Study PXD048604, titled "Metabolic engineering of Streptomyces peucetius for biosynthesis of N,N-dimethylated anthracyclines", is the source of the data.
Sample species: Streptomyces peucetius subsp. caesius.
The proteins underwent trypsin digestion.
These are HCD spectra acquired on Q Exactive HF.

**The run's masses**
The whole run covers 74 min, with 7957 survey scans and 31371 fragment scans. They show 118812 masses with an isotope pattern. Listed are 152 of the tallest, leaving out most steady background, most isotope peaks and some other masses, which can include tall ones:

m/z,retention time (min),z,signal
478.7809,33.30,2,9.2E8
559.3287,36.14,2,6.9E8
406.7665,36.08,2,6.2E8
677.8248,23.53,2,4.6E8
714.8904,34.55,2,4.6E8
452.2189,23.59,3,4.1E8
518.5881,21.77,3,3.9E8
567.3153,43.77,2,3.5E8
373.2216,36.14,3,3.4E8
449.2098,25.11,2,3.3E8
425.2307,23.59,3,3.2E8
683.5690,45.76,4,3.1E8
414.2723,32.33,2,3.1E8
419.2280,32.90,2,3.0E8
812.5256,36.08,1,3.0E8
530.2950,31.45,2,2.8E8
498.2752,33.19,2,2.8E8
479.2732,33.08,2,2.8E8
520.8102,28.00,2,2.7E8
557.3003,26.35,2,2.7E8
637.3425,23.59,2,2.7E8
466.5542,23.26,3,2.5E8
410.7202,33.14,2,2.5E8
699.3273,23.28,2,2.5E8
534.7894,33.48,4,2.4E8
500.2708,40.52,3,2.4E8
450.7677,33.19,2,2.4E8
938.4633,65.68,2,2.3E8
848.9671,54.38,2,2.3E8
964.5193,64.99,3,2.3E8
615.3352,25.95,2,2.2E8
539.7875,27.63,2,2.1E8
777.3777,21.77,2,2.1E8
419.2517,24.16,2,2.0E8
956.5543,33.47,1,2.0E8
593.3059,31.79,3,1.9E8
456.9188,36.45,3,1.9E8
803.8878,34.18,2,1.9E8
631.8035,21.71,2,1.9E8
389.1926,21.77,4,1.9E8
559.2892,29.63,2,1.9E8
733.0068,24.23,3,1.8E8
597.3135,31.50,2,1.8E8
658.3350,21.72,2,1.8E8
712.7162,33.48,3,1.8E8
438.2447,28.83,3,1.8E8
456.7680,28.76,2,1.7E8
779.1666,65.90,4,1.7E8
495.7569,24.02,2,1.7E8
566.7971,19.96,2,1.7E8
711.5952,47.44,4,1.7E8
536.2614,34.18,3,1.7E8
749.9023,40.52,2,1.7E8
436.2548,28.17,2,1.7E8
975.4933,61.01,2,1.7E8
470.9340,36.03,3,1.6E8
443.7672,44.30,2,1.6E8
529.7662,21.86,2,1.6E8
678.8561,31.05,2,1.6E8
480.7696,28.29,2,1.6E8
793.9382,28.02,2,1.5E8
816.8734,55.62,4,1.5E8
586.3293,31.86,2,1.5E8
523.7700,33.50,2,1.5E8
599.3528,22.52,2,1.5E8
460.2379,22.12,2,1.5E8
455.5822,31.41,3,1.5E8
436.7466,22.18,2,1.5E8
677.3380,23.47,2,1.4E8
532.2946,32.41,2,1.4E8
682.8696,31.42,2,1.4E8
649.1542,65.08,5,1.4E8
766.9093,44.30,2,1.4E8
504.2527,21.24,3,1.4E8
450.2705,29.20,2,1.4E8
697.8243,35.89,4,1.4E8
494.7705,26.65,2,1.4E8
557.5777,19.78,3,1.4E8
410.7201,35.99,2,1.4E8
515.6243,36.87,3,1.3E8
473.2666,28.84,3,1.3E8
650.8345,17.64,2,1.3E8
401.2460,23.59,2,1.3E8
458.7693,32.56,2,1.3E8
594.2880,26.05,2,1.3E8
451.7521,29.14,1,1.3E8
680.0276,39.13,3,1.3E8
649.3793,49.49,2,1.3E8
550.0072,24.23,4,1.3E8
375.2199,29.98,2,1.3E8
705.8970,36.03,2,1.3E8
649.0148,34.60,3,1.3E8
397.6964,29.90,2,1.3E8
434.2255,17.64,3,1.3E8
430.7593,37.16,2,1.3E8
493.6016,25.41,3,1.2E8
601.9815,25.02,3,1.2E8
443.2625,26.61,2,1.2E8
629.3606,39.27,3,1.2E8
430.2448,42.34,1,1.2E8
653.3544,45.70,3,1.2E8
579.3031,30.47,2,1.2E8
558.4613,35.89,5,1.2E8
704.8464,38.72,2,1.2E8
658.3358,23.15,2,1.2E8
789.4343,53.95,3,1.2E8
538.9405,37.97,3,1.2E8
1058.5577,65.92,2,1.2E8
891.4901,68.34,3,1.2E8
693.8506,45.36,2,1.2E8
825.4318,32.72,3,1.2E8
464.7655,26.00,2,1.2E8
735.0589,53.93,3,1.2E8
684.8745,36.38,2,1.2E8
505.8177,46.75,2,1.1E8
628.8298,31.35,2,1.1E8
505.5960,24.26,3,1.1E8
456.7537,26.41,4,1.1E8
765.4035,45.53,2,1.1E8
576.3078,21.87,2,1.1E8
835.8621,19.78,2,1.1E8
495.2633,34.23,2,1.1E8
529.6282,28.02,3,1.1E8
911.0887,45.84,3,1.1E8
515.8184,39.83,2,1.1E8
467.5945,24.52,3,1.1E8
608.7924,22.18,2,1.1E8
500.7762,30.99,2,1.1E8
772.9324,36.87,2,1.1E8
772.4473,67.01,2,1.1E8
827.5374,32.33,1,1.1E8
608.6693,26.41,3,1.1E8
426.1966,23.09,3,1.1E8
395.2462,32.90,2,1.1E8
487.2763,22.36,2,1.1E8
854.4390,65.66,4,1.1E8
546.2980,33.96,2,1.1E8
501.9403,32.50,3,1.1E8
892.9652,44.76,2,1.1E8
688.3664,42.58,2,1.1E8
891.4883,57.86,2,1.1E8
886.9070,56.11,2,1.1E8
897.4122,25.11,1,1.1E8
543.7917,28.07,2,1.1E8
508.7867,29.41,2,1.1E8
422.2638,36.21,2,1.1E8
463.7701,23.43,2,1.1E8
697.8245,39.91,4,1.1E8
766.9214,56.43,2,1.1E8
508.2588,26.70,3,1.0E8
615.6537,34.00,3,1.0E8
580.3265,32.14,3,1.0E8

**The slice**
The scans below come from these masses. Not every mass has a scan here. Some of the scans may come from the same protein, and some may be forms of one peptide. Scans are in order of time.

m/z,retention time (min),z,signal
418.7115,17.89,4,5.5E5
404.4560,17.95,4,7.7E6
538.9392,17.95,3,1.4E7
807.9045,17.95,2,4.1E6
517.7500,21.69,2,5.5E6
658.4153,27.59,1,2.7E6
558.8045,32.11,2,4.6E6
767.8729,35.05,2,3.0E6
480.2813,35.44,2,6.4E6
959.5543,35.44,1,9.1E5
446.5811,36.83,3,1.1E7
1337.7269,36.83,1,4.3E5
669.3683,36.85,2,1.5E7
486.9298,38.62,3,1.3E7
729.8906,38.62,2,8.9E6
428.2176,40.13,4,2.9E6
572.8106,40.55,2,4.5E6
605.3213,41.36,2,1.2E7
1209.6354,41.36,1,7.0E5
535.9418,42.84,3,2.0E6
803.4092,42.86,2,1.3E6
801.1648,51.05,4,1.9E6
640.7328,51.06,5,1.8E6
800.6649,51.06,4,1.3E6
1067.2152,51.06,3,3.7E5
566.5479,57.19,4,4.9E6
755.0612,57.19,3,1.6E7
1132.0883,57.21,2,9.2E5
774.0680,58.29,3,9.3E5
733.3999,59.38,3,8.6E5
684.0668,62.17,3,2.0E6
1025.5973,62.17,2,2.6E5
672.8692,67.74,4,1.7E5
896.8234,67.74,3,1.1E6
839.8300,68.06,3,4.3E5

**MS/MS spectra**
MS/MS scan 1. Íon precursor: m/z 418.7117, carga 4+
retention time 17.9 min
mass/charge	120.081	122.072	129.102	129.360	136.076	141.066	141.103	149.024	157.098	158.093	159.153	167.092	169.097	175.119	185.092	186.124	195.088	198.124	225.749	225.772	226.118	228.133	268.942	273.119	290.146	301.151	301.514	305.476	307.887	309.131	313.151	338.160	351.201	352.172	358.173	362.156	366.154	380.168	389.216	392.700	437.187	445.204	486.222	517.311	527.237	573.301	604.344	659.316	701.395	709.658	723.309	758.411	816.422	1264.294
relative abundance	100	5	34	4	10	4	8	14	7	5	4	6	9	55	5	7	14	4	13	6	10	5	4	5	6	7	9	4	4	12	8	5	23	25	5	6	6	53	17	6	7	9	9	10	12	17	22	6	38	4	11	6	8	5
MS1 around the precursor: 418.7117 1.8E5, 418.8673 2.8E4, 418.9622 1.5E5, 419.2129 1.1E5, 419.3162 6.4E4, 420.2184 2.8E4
Fragment matches:
m/z 175.119: y1
m/z 290.146: y2
m/z 389.216: y3
m/z 517.311: y4
m/z 604.344: y5
m/z 701.395: y6
m/z 351.201: y6++
m/z 816.422: y7
m/z 573.301: y10++
m/z 195.088: b2
m/z 309.131: b4
m/z 380.168: b5
m/z 527.237: b6
m/z 486.222: b10++
m/z 158.093: y1-NH3
m/z 273.119: y2-NH3
m/z 362.156: b5-H2O
m/z 167.092: a2
m/z 352.172: a5
m/z 157.098: internal PS-CO
m/z 185.092: internal PS
m/z 301.151: internal K[Carbamidomethyl]D
m/z 358.173: internal GK[Carbamidomethyl]D
m/z 445.204: internal SGK[Carbamidomethyl]D
m/z 120.081: immonium F
Best hit: HGGGAFSGK[Carbamidomethyl]DPSKVDR
Confidence in the match: likely
Could also be: none close
From: S-adenosylmethionine synthase (samII, Q05H71), if the peptide is right

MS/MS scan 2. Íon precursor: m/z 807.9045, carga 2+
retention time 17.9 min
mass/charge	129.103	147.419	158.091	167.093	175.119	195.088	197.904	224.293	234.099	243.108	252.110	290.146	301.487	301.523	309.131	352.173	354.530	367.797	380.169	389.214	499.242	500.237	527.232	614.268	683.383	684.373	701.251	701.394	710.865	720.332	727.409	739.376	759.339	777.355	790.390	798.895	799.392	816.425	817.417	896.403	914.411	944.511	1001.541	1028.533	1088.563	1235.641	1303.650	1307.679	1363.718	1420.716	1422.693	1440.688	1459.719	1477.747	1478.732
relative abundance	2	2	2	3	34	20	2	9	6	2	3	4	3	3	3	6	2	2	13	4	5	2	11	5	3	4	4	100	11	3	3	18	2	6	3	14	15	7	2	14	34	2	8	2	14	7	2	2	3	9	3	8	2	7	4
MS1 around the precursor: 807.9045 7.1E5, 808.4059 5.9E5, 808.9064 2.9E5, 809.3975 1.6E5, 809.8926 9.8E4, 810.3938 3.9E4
Fragment matches:
m/z 175.119: y1
m/z 290.146: y2
m/z 389.214: y3
m/z 701.394: y6
m/z 816.425: y7
m/z 944.511: y8
m/z 1001.541: y9
m/z 1088.563: y10
m/z 1235.641: y11
m/z 1420.716: y14
m/z 710.865: y14++
m/z 1477.747: y15
m/z 739.376: y15++
m/z 195.088: b2
m/z 252.110: b3
m/z 309.131: b4
m/z 380.169: b5
m/z 527.232: b6
m/z 614.268: b7
m/z 799.392: b9
m/z 914.411: b10
m/z 1440.688: b15
m/z 158.091: y1-NH3
m/z 683.383: y6-H2O
m/z 684.373: y6-NH3
m/z 1459.719: y15-H2O
m/z 234.099: b3-H2O
m/z 896.403: b10-H2O
m/z 1422.693: b15-H2O
m/z 167.093: a2
m/z 352.173: a5
m/z 499.242: a6
m/z 798.895: precursor-H2O++
m/z 243.108: internal GGGA
Best hit: HGGGAFSGKDPSKVDR
Confidence in the match: near certain
Could also be: none close
From: S-adenosylmethionine synthase (samII, Q05H71)

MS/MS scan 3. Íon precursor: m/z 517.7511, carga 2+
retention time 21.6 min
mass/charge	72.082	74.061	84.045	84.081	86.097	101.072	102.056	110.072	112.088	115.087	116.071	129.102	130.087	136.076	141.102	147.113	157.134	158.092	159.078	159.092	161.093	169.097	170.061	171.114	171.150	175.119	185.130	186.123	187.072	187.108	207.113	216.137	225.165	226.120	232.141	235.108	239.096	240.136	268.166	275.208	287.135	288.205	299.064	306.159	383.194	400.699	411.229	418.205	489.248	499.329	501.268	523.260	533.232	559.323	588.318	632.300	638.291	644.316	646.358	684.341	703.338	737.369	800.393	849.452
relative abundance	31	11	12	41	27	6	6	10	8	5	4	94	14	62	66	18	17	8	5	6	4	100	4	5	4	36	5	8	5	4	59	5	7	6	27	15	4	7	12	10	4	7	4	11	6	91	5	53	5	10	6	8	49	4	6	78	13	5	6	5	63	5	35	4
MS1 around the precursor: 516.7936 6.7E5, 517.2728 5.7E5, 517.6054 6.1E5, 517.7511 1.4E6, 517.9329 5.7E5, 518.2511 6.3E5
Fragment matches:
m/z 175.119: y1
m/z 232.141: y2
m/z 418.205: y4
m/z 533.232: y5
m/z 632.300: y6
m/z 703.338: y7
m/z 800.393: y8
m/z 400.699: y8++
m/z 235.108: b2
m/z 158.092: y1-NH3
m/z 207.113: a2
m/z 141.102: internal AP-CO
m/z 159.078: internal GE-CO
m/z 169.097: internal AP
m/z 171.114: internal AV
m/z 187.072: internal GE
m/z 240.136: internal APA
m/z 268.166: internal PAV
m/z 383.194: internal PAVD
m/z 72.082: immonium V
m/z 84.045: immonium E-H2O
m/z 102.056: immonium E
m/z 112.088: immonium R-NH3
m/z 136.076: immonium Y
Best hit: YAPAVDGEGR
Confidence in the match: near certain
Could also be: none close
Probable second peptide in the scan: KLC[Carbamidomethyl]SVAGSTSAQNVK, 3+, precursor 517.27. Ions: y1 147.113, b4 489.248, y5 559.323, b5 588.318, y6 646.358

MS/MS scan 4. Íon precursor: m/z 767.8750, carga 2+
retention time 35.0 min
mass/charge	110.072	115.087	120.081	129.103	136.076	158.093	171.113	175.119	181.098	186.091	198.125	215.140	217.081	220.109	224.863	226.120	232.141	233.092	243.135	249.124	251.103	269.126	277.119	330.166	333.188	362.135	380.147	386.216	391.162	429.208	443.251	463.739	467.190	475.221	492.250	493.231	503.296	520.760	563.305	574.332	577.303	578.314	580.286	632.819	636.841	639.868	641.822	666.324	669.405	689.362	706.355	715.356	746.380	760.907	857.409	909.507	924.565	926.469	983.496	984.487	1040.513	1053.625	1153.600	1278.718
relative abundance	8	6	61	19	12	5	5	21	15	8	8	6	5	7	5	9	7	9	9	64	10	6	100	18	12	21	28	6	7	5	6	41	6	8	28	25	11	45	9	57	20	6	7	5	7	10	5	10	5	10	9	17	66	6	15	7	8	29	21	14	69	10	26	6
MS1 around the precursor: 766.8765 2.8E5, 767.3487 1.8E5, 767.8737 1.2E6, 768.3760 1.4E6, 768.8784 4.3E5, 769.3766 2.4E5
Fragment matches:
m/z 175.119: y1
m/z 232.141: y2
m/z 333.188: y3
m/z 503.296: y5
m/z 574.332: y6
m/z 689.362: y7
m/z 746.380: y8
m/z 277.119: b2
m/z 158.093: y1-NH3
m/z 249.124: a2
m/z 120.081: immonium F
Best hit: FEIGGPM[Carbamidomethyl]GDAGLTGR
Confidence in the match: toss-up
Could also be: none close
From: S-adenosylmethionine synthase (samII, Q05H71), if the peptide is right

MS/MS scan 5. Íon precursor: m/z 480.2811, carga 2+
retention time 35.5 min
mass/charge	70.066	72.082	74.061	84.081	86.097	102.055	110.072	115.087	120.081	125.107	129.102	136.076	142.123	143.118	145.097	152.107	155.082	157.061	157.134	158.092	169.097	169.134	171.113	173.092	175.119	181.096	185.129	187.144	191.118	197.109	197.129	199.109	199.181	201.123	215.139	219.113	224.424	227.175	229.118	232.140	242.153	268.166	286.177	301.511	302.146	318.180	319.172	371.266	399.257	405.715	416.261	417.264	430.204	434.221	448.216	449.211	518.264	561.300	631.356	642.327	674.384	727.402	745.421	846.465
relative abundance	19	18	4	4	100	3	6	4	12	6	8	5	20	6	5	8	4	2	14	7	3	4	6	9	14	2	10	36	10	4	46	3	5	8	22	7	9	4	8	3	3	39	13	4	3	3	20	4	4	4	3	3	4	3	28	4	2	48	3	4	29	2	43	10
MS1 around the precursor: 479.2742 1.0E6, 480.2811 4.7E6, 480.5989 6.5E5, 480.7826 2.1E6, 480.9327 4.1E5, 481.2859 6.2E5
Fragment matches:
m/z 175.119: y1
m/z 232.140: y2
m/z 319.172: y3
m/z 448.216: y4
m/z 561.300: y5
m/z 674.384: y6
m/z 745.421: y7
m/z 846.465: y8
m/z 215.139: b2
m/z 286.177: b3
m/z 399.257: b4
m/z 158.092: y1-NH3
m/z 302.146: y3-NH3
m/z 430.204: y4-H2O
m/z 197.129: b2-H2O
m/z 268.166: b3-H2O
m/z 187.144: a2
m/z 371.266: a4
m/z 145.097: internal TA-CO
m/z 155.082: internal TA-H2O
m/z 157.134: internal AL-CO
m/z 173.092: internal TA
m/z 185.129: internal AL
m/z 199.181: internal LL-CO
m/z 227.175: internal LL
m/z 74.061: immonium T
m/z 86.097: immonium L/I
m/z 102.055: immonium E
Best hit: LTALLESGR
Confidence in the match: near certain
Could also be: none close

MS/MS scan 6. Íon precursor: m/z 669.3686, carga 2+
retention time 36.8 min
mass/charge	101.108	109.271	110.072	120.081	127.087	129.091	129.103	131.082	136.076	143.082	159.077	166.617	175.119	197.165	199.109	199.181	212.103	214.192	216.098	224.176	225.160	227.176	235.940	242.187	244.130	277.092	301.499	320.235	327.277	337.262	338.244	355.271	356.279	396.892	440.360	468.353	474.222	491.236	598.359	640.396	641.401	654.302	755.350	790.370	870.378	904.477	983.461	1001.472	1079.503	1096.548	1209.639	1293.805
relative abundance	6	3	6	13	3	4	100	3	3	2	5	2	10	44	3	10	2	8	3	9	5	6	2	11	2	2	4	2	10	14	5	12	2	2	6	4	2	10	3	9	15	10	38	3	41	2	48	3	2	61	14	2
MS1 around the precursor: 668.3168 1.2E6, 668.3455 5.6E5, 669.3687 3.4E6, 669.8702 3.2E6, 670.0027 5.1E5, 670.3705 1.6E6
Fragment matches:
m/z 175.119: y1
m/z 491.236: y5
m/z 654.302: y6
m/z 755.350: y7
m/z 870.378: y8
m/z 983.461: y9
m/z 1096.548: y10
m/z 1209.639: y11
m/z 242.187: b2
m/z 355.271: b3
m/z 468.353: b4
m/z 224.176: b2-H2O
m/z 225.160: b2-NH3
m/z 337.262: b3-H2O
m/z 338.244: b3-NH3
m/z 101.108: a1
m/z 214.192: a2
m/z 327.277: a3
m/z 440.360: a4
m/z 199.181: internal II-CO
m/z 227.176: internal II
m/z 136.076: immonium Y
Best hit: KIIIDTYGGMAR
Confidence in the match: near certain
Could also be: none close
From: S-adenosylmethionine synthase (samII, Q05H71)

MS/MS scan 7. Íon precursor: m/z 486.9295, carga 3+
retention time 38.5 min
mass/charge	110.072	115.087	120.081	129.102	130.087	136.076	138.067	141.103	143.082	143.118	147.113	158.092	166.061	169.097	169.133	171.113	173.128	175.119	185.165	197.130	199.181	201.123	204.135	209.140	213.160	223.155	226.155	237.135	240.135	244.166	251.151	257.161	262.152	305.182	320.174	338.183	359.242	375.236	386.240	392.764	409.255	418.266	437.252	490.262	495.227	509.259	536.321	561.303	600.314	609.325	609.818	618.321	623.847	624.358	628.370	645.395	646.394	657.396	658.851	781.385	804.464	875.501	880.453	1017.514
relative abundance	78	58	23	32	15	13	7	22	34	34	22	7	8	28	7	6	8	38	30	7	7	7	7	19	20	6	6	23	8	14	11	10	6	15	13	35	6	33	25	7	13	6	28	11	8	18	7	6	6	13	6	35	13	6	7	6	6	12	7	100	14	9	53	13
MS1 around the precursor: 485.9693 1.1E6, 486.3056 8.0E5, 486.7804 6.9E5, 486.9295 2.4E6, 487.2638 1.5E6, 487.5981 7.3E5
Fragment matches:
m/z 175.119: y1
m/z 262.152: y2
m/z 375.236: y3
m/z 490.262: y4
m/z 561.303: y5
m/z 618.321: y6
m/z 781.385: y7
m/z 880.453: y8
m/z 1017.514: y9
m/z 509.259: y9++
m/z 658.851: y12++
m/z 143.082: b2
m/z 158.092: y1-NH3
m/z 600.314: y6-H2O
m/z 115.087: a2
m/z 143.118: internal AV-CO
m/z 171.113: internal AV
m/z 173.128: internal SL-CO
m/z 201.123: internal SL
m/z 209.140: internal HV-CO
m/z 223.155: internal LH-CO
m/z 237.135: internal HV
m/z 251.151: internal LH
m/z 320.174: internal SLH-H2O
m/z 338.183: internal SLH
m/z 437.252: internal VSLH
m/z 110.072: immonium H
m/z 136.076: immonium Y
Best hit: AAVSLHVYGADISR
Confidence in the match: near certain
Could also be: none close

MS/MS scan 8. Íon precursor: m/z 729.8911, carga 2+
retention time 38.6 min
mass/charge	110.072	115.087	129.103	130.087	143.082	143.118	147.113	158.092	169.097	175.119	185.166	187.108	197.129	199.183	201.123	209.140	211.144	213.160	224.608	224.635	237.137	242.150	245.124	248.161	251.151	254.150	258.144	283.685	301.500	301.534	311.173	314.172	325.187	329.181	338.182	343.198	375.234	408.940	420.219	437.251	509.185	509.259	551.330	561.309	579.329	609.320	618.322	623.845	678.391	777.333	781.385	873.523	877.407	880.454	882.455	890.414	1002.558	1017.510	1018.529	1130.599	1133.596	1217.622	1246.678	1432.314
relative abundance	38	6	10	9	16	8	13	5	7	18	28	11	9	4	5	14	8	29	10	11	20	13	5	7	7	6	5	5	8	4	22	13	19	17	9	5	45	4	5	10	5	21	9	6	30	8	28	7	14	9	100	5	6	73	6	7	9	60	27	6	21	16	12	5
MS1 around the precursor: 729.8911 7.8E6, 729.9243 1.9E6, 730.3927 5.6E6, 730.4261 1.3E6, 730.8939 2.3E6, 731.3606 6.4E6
Same neutral mass as scan 7, in a different charge state and at about the same time. Recurring here: scan 7's y1, y3, y5, y6, y7, y8, y9 and y9++.
Fragment matches:
m/z 175.119: y1
m/z 375.234: y3
m/z 561.309: y5
m/z 618.322: y6
m/z 781.385: y7
m/z 880.454: y8
m/z 1017.510: y9
m/z 509.259: y9++
m/z 1130.599: y10
m/z 1217.622: y11
m/z 609.320: y11++
m/z 143.082: b2
m/z 242.150: b3
m/z 329.181: b4
m/z 579.329: b6
m/z 678.391: b7
m/z 158.092: y1-NH3
m/z 245.124: y2-NH3
m/z 311.173: b4-H2O
m/z 115.087: a2
m/z 551.330: a6
m/z 169.097: internal VS-H2O
m/z 187.108: internal VS
m/z 201.123: internal SL
m/z 209.140: internal HV-CO
m/z 237.137: internal HV
m/z 251.151: internal LH
m/z 258.144: internal AVS
m/z 338.182: internal SLH
m/z 437.251: internal VSLH
m/z 110.072: immonium H
Best hit: AAVSLHVYGADISR
Confidence in the match: near certain
Could also be: none close

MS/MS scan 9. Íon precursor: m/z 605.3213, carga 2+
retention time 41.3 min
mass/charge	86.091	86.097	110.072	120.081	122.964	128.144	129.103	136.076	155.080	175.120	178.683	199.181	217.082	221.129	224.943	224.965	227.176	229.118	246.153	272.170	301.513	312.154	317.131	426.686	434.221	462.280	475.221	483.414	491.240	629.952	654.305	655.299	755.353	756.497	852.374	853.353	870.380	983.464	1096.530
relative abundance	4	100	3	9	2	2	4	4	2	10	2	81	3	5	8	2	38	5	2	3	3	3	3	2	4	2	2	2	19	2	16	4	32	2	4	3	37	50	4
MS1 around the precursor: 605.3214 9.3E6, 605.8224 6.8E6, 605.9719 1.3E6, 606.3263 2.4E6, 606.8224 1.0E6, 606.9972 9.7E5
Against scan 6, this peptide measures about 128.09 Da lighter. Shared peaks include that scan's y1, y5, y6, y7, y8 and y9. Moved by the same mass: that scan's b3 to 227.176 (b2 here).
Fragment matches:
m/z 175.120: y1
m/z 246.153: y2
m/z 434.221: y4
m/z 491.240: y5
m/z 654.305: y6
m/z 755.353: y7
m/z 870.380: y8
m/z 983.464: y9
m/z 227.176: b2
m/z 852.374: y8-H2O
m/z 853.353: y8-NH3
m/z 426.686: y8-H2O++
m/z 199.181: a2
m/z 217.082: internal DT
m/z 229.118: internal ID
m/z 317.131: internal GGMA
m/z 86.097: immonium L/I
m/z 136.076: immonium Y
Best hit: IIIDTYGGMAR
Confidence in the match: near certain
Could also be: none close
From: S-adenosylmethionine synthase (samII, Q05H71)

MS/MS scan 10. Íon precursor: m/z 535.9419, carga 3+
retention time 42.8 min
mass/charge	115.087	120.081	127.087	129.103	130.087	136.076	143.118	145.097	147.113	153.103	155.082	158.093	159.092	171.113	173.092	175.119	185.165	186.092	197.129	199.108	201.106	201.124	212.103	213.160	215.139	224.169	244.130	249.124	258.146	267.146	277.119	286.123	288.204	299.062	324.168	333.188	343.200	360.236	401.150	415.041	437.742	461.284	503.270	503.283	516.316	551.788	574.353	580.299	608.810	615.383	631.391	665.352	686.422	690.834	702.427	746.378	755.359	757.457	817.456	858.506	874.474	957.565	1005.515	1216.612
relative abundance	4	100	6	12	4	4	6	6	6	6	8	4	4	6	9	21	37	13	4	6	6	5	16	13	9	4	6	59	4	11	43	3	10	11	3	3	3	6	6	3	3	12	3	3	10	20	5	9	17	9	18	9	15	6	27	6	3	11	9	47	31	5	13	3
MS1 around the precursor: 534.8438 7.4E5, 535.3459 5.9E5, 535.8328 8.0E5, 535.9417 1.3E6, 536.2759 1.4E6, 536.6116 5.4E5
Fragment matches:
m/z 147.113: y1
m/z 360.236: y3
m/z 461.284: y4
m/z 631.391: y6
m/z 702.427: y7
m/z 817.456: y8
m/z 874.474: y9
m/z 437.742: y9++
m/z 1005.515: y10
m/z 551.788: y11++
m/z 580.299: y12++
m/z 1216.612: y13
m/z 608.810: y13++
m/z 665.352: y14++
m/z 277.119: b2
m/z 129.103: y1-H2O
m/z 130.087: y1-NH3
m/z 343.200: y7-NH3++
m/z 249.124: a2
m/z 127.087: internal GP-CO
m/z 143.118: internal IG-CO
m/z 155.082: internal GP
m/z 171.113: internal IG
m/z 197.129: internal LT-H2O
m/z 212.103: internal GGP
m/z 215.139: internal LT
m/z 286.123: internal GPM
m/z 401.150: internal PMGD
m/z 120.081: immonium F
Best hit: FEIGGPMGDAGLTGRK
Confidence in the match: near certain
Could also be: none close
From: S-adenosylmethionine synthase (samII, Q05H71)

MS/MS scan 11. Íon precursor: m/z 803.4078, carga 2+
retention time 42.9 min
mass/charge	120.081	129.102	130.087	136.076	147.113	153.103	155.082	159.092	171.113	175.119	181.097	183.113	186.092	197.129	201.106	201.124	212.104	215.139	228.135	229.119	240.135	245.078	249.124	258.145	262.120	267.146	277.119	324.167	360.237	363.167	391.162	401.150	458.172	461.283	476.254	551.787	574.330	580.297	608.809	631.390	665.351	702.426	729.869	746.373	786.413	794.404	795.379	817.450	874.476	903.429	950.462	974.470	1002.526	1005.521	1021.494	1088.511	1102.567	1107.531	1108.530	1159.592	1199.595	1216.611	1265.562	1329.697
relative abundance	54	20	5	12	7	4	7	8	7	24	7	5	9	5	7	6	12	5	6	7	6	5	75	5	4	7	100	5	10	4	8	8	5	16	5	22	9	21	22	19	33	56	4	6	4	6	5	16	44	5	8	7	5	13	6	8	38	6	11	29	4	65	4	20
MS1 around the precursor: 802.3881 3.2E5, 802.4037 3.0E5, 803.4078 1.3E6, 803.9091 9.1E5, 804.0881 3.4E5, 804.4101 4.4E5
The same neutral mass as scan 10, at another charge and at about the same time. Recurring here: scan 10's y8, y9, y10, y11++, y12++, y13, y13++ and y14++.
Fragment matches:
m/z 147.113: y1
m/z 360.237: y3
m/z 461.283: y4
m/z 631.390: y6
m/z 702.426: y7
m/z 817.450: y8
m/z 874.476: y9
m/z 1005.521: y10
m/z 1102.567: y11
m/z 551.787: y11++
m/z 1159.592: y12
m/z 580.297: y12++
m/z 1216.611: y13
m/z 608.809: y13++
m/z 1329.697: y14
m/z 665.351: y14++
m/z 729.869: y15++
m/z 277.119: b2
m/z 129.102: y1-H2O
m/z 130.087: y1-NH3
m/z 1199.595: y13-NH3
m/z 249.124: a2
m/z 794.404: precursor-H2O++
m/z 155.082: internal GP
m/z 171.113: internal IG
m/z 197.129: internal LT-H2O
m/z 212.104: internal GGP
m/z 215.139: internal LT
m/z 228.135: internal IGG
m/z 401.150: internal PMGD
m/z 120.081: immonium F
Best hit: FEIGGPMGDAGLTGRK
Confidence in the match: near certain
Could also be: none close
From: S-adenosylmethionine synthase (samII, Q05H71)

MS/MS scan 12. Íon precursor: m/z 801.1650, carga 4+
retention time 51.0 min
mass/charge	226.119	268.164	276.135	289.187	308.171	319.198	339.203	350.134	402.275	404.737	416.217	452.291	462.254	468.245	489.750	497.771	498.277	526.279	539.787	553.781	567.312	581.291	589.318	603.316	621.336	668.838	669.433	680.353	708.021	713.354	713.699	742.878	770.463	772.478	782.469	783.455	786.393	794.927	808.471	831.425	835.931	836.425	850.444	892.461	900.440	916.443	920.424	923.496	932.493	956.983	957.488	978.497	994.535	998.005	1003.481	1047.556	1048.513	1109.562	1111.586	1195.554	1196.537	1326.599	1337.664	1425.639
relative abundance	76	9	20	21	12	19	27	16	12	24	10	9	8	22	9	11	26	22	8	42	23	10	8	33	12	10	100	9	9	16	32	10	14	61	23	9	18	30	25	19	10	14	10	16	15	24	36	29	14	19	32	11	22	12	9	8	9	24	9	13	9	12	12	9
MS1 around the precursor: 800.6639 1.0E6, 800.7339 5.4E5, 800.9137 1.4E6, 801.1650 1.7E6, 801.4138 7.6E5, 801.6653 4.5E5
Fragment matches:
m/z 289.187: y3
m/z 402.275: y4
m/z 669.433: y7
m/z 794.927: y15++
m/z 932.493: y17++
m/z 998.005: y18++
m/z 1047.556: y19++
m/z 1111.586: y20++
m/z 1337.664: y24++
m/z 526.279: b5
m/z 831.425: b8
m/z 416.217: b8++
m/z 978.497: b9
m/z 489.750: b9++
m/z 553.781: b10++
m/z 603.316: b11++
m/z 668.838: b12++
m/z 850.444: y16-NH3++
m/z 923.496: y17-H2O++
m/z 268.164: internal PGL
m/z 308.171: internal LGH
m/z 452.291: internal PGLLA
m/z 468.245: internal QPEL
m/z 680.353: internal PAHFQV
Best hit: FALGHPAHFQVMFQPELHRGDDPGLLAAK at M+2
Confidence in the match: very likely
Could also be: none close

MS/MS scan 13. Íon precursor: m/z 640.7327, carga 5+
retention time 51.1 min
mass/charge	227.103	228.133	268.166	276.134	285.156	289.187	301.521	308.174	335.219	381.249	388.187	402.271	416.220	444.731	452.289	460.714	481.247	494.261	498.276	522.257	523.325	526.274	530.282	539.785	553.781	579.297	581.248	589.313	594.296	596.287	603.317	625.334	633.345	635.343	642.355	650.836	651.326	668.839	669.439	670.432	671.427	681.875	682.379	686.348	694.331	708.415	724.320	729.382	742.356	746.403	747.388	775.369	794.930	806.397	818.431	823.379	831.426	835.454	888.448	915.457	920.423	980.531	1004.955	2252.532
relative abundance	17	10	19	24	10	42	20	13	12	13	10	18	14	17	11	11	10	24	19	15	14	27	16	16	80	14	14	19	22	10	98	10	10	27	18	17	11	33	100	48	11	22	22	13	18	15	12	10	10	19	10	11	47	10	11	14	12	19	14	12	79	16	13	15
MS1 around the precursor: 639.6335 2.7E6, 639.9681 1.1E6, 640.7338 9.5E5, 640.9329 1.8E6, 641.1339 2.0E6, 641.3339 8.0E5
Fragment matches:
m/z 289.187: y3
m/z 402.271: y4
m/z 669.439: y7
m/z 335.219: y7++
m/z 625.334: y12++
m/z 681.875: y13++
m/z 746.403: y14++
m/z 794.930: y15++
m/z 530.282: y15+++
m/z 526.274: b5
m/z 831.426: b8
m/z 416.220: b8++
m/z 553.781: b10++
m/z 603.317: b11++
m/z 668.839: b12++
m/z 742.356: b13++
m/z 806.397: b14++
m/z 227.103: internal PE
m/z 228.133: internal QV
m/z 268.166: internal PGL
m/z 276.134: internal FQ
m/z 308.174: internal LGH
m/z 381.249: internal PGLL
m/z 452.289: internal PGLLA
m/z 523.325: internal PGLLAA
m/z 633.345: internal PELHR
m/z 682.379: y13++ isotope
Best hit: FALGHPAHFQVMFQPELHRGDDPGLLAAK
Confidence in the match: very likely
Could also be: none close

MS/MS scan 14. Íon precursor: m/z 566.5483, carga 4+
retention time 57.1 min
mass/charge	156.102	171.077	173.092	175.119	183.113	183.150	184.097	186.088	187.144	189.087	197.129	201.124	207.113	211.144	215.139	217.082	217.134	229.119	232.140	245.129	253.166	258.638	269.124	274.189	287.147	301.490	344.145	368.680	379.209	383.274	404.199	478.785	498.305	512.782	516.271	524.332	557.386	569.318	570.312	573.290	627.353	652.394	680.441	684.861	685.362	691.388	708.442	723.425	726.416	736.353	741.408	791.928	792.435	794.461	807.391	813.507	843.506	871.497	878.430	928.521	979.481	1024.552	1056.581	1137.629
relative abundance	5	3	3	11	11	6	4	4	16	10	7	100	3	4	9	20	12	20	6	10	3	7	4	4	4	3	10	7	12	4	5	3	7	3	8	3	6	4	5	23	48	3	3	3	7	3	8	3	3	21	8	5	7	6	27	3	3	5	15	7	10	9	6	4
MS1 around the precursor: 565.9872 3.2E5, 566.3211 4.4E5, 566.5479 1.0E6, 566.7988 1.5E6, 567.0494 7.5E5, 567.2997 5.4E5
Fragment matches:
m/z 175.119: y1
m/z 232.140: y2
m/z 379.209: y3
m/z 516.271: y4
m/z 258.638: y4++
m/z 573.290: y5
m/z 287.147: y5++
m/z 736.353: y6
m/z 368.680: y6++
m/z 807.391: y7
m/z 404.199: y7++
m/z 878.430: y8
m/z 979.481: y9
m/z 229.119: b2
m/z 344.145: b3
m/z 570.312: b5
m/z 726.416: b6
m/z 684.861: b12-NH3++
m/z 201.124: a2
m/z 173.092: internal TA
m/z 183.150: internal PI-CO
m/z 186.088: internal GQ
m/z 211.144: internal PI
m/z 498.305: internal DLLR
Best hit: DLDLLRPIYGQTAAYGHFGR
Confidence in the match: near certain
Could also be: none close
From: S-adenosylmethionine synthase (samII, Q05H71)
Probable second peptide in the scan: SEVPFITEAAQHLVR, 3+, precursor 566.31. Ions: b2 217.082, y2 274.189, y4 524.332, y5 652.394, y6 723.425, y7 794.461, y9 1024.552

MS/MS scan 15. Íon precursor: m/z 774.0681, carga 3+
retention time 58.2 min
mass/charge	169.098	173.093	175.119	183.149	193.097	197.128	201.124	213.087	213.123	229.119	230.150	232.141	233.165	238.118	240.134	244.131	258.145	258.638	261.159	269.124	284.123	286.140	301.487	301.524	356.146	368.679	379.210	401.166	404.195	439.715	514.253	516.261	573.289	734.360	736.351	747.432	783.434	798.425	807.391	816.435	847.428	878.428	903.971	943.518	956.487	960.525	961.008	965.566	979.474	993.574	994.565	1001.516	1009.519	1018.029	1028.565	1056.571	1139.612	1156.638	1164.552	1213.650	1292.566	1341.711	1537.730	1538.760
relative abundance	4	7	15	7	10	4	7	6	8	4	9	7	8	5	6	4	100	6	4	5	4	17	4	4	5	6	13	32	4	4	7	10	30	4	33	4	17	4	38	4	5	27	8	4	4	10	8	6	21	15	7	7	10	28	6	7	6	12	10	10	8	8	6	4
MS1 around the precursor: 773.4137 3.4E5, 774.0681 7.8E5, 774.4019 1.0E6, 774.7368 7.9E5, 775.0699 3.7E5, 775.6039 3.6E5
Against scan 14, this peptide measures about 57.02 Da heavier. Recurring here: scan 14's y4++, y5, y6, y6++, y7, y7++, y8 and y9. Moved by the same mass: that scan's b2 to 286.140, b3 to 401.166, b6 to 783.434.
Fragment matches:
m/z 175.119: y1
m/z 232.141: y2
m/z 379.210: y3
m/z 516.261: y4
m/z 258.638: y4++
m/z 573.289: y5
m/z 736.351: y6
m/z 368.679: y6++
m/z 807.391: y7
m/z 404.195: y7++
m/z 878.428: y8
m/z 439.715: y8++
m/z 979.474: y9
m/z 1164.552: y11
m/z 847.428: y15++
m/z 903.971: y16++
m/z 960.525: y17++
m/z 1018.029: y18++
m/z 286.140: b2
m/z 401.166: b3
m/z 514.253: b4
m/z 783.434: b6
m/z 993.574: b8
m/z 1156.638: b9
m/z 1213.650: b10
m/z 1341.711: b11
m/z 1009.519: y18-NH3++
m/z 1139.612: b9-NH3
m/z 258.145: a2
m/z 173.093: internal TA
m/z 201.124: internal LD-CO
m/z 229.119: internal LD
m/z 244.131: internal TAA
Best hit: [Carbamidomethyl]-DLDLLRPIYGQTAAYGHFGR
Confidence in the match: likely
Could also be: D[Carbamidomethyl]LDLLRPIYGQTAAYGHFGR - long shot
From: S-adenosylmethionine synthase (samII, Q05H71), if the peptide is right

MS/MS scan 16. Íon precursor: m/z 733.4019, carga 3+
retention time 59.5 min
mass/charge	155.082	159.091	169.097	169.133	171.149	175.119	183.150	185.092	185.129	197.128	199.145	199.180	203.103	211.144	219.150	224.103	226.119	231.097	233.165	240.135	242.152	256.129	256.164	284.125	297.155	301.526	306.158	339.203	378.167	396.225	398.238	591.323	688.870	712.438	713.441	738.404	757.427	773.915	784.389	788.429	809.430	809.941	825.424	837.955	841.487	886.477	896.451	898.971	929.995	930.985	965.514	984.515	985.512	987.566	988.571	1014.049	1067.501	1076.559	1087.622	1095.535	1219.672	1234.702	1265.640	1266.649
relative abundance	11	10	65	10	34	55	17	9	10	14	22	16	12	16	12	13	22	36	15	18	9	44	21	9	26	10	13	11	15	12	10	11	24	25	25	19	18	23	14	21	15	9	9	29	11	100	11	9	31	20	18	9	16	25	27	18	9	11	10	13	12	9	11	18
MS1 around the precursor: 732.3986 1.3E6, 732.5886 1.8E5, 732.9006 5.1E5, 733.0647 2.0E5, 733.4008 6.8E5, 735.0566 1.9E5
Fragment matches:
m/z 175.119: y1
m/z 688.870: y13++
m/z 738.404: y14++
m/z 773.915: y15++
m/z 837.955: y17++
m/z 886.477: y18++
m/z 929.995: y19++
m/z 965.514: y20++
m/z 1014.049: y21++
m/z 339.203: b4
m/z 226.119: internal PGA
m/z 242.152: internal AAV
m/z 256.129: internal PAS
m/z 297.155: internal PGAA
m/z 396.225: internal PGAAV
Best hit: GIPASPGAAVGAVVFDSAEAVRR at M+1
Confidence in the match: near certain
Could also be: none close

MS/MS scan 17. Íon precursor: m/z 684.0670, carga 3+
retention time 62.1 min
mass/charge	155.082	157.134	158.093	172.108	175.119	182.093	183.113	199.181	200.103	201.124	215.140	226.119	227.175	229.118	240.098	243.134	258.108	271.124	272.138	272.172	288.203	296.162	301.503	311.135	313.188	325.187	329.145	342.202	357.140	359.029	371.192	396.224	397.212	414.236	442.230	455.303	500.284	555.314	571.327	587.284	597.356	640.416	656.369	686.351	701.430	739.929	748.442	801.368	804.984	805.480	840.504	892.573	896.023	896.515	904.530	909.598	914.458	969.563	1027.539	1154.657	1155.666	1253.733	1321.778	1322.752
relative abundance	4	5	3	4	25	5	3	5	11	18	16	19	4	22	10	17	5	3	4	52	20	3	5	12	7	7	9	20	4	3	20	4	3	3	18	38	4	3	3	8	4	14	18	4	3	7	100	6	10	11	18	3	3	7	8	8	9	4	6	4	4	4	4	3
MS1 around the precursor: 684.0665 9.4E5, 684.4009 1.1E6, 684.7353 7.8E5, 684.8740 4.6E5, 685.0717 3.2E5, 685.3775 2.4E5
Fragment matches:
m/z 175.119: y1
m/z 288.203: y2
m/z 640.416: y6
m/z 909.598: y8
m/z 455.303: y8++
m/z 748.442: y13++
m/z 804.984: y14++
m/z 840.504: y15++
m/z 904.530: y16++
m/z 243.134: b2
m/z 371.192: b3
m/z 442.230: b4
m/z 555.314: b5
m/z 158.093: y1-NH3
m/z 892.573: y8-NH3
m/z 1253.733: y11-NH3
m/z 739.929: y13-NH3++
m/z 896.023: y16-NH3++
m/z 215.140: a2
m/z 414.236: a4
m/z 172.108: internal QA-CO
m/z 199.181: internal II-CO
m/z 200.103: internal QA
m/z 201.124: internal DL-CO
m/z 226.119: internal PQ
m/z 227.175: internal II
m/z 229.118: internal DL
m/z 240.098: internal EQ-H2O
m/z 258.108: internal EQ
m/z 311.135: internal EQA-H2O
m/z 313.188: internal QAI
m/z 325.187: internal PQV
m/z 329.145: internal EQA
m/z 587.284: internal PQVFD
m/z 805.480: y14++ isotope
Best hit: IEQAIPQVFDLRPAAIIR
Confidence in the match: very likely
Could also be: none close
From: S-adenosylmethionine synthase (samII, Q05H71)

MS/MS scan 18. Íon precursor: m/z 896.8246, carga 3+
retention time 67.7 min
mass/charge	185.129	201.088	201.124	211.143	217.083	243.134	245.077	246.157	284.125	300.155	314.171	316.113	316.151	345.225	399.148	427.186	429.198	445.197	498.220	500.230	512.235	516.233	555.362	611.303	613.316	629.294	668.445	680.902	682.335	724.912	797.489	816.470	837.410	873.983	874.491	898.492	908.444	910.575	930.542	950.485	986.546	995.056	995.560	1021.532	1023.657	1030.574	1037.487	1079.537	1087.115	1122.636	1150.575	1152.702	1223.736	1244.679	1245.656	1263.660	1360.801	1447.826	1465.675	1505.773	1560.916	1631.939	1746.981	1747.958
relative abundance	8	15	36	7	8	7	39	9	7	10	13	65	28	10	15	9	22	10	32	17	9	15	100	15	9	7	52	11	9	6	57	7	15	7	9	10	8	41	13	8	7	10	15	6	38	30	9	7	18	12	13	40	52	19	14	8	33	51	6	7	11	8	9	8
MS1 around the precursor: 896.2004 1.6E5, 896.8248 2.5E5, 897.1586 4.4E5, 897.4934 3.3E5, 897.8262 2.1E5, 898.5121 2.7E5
Fragment matches:
m/z 246.157: y2
m/z 345.225: y3
m/z 555.362: y5
m/z 668.445: y6
m/z 797.489: y7
m/z 910.575: y8
m/z 1023.657: y9
m/z 1152.702: y10
m/z 1223.736: y11
m/z 1360.801: y12
m/z 680.902: y12++
m/z 1447.826: y13
m/z 1560.916: y14
m/z 1631.939: y15
m/z 1746.981: y16
m/z 930.542: y17++
m/z 995.056: y18++
m/z 1030.574: y19++
m/z 1087.115: y20++
m/z 1122.636: y21++
m/z 1244.679: y23++
m/z 201.124: b2
m/z 316.151: b3
m/z 445.197: b4
m/z 516.233: b5
m/z 986.546: y18-NH3++
m/z 427.186: b4-H2O
m/z 498.220: b5-H2O
m/z 611.303: b6-H2O
m/z 682.335: b7-H2O
m/z 185.129: internal AL
m/z 201.088: internal EA
m/z 211.143: internal LP
m/z 217.083: internal DE-CO
m/z 243.134: internal EL
m/z 245.077: internal DE
m/z 300.155: internal LDA
m/z 314.171: internal EAL
m/z 316.113: internal DEA
m/z 429.198: internal DEAL
m/z 995.560: y18++ isotope
Best hit: TVDEALAELDALSHAELLELPIVAR
Confidence in the match: near certain
Could also be: none close

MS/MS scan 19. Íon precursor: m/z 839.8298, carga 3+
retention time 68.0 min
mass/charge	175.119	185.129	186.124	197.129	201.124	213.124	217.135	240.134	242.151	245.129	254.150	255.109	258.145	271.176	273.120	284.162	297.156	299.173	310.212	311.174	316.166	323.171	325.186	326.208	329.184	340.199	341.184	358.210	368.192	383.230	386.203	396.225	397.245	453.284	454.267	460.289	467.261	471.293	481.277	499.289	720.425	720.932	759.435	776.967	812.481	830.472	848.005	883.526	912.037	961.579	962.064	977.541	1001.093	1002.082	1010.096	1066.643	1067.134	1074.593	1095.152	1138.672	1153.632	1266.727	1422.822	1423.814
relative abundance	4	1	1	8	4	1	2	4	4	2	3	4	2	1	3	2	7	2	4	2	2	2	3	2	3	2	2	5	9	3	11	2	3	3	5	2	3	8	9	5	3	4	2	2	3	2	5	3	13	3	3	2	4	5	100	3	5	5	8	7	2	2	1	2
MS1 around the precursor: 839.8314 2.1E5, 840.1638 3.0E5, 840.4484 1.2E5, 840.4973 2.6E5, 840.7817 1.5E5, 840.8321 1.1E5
Fragment matches:
m/z 175.119: y1
m/z 720.425: y15++
m/z 776.967: y16++
m/z 812.481: y17++
m/z 848.005: y18++
m/z 883.526: y19++
m/z 912.037: y20++
m/z 961.579: y21++
m/z 1010.096: y22++
m/z 1066.643: y23++
m/z 1095.152: y24++
m/z 1138.672: y25++
m/z 242.151: b3
m/z 329.184: b4
m/z 386.203: b5
m/z 499.289: b6
m/z 1153.632: y12-NH3
m/z 1266.727: y13-NH3
m/z 1422.822: y15-NH3
m/z 1001.093: y22-H2O++
m/z 311.174: b4-H2O
m/z 368.192: b5-H2O
m/z 481.277: b6-H2O
m/z 358.210: a5
m/z 471.293: a6
m/z 185.129: internal AL
m/z 197.129: internal PV
m/z 201.124: internal LS
m/z 240.134: internal LSG-H2O
m/z 254.150: internal PVG
m/z 258.145: internal LSG
m/z 299.173: internal VGAA
m/z 310.212: internal LPV
m/z 325.186: internal PVGA
m/z 396.225: internal PVGAA
m/z 467.261: internal PVGAAA
m/z 720.932: y15++ isotope
m/z 1423.814: y15-NH3 isotope
Best hit: GALSGLPVGAAALGVLGAAGSVLGINRR
Confidence in the match: very likely
Could also be: none close

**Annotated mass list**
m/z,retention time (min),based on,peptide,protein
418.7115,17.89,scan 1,HGGGAFSGK[Carbamidomethyl]DPSKVDR (uncertain),"samII, if the peptide is right"
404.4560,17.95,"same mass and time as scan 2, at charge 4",HGGGAFSGKDPSKVDR,samII
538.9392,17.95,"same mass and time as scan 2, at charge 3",HGGGAFSGKDPSKVDR,samII
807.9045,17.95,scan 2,HGGGAFSGKDPSKVDR,samII
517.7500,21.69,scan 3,YAPAVDGEGR,-
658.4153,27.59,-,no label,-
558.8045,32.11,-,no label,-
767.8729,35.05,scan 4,FEIGGPM[Carbamidomethyl]GDAGLTGR (only a guess),"samII, if the peptide is right"
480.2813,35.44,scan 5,LTALLESGR,-
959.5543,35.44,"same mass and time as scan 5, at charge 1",LTALLESGR,-
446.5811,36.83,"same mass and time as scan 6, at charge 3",KIIIDTYGGMAR,samII
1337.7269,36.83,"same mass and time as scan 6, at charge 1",KIIIDTYGGMAR,samII
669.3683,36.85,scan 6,KIIIDTYGGMAR,samII
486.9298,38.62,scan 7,AAVSLHVYGADISR,-
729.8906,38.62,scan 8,AAVSLHVYGADISR,-
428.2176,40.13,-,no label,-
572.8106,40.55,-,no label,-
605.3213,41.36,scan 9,IIIDTYGGMAR,samII
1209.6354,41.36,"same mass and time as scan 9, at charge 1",IIIDTYGGMAR,samII
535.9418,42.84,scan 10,FEIGGPMGDAGLTGRK,samII
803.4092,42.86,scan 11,FEIGGPMGDAGLTGRK,samII
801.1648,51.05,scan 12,FALGHPAHFQVMFQPELHRGDDPGLLAAK at M+2,-
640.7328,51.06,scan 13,FALGHPAHFQVMFQPELHRGDDPGLLAAK,-
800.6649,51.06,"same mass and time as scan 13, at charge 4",FALGHPAHFQVMFQPELHRGDDPGLLAAK,-
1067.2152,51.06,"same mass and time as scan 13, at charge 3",FALGHPAHFQVMFQPELHRGDDPGLLAAK,-
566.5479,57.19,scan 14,DLDLLRPIYGQTAAYGHFGR,samII
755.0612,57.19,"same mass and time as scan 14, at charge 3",DLDLLRPIYGQTAAYGHFGR,samII
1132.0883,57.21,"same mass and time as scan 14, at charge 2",DLDLLRPIYGQTAAYGHFGR,samII
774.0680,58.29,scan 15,[Carbamidomethyl]-DLDLLRPIYGQTAAYGHFGR (uncertain),"samII, if the peptide is right"
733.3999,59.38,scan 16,GIPASPGAAVGAVVFDSAEAVRR at M+1,-
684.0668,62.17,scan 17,IEQAIPQVFDLRPAAIIR,samII
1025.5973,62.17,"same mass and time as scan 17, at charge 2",IEQAIPQVFDLRPAAIIR,samII
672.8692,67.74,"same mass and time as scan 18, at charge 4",TVDEALAELDALSHAELLELPIVAR,-
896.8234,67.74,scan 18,TVDEALAELDALSHAELLELPIVAR,-
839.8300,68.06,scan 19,GALSGLPVGAAALGVLGAAGSVLGINRR,-

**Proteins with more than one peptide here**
- Scans 2, 6, 9, 10, 11, 14 and 17: 6 peptides of S-adenosylmethionine synthase (samII, Q05H71). These scans cover residues 248-290 and 343-380 of its 402 residues. Scans 1, 4 and 15 may belong here too.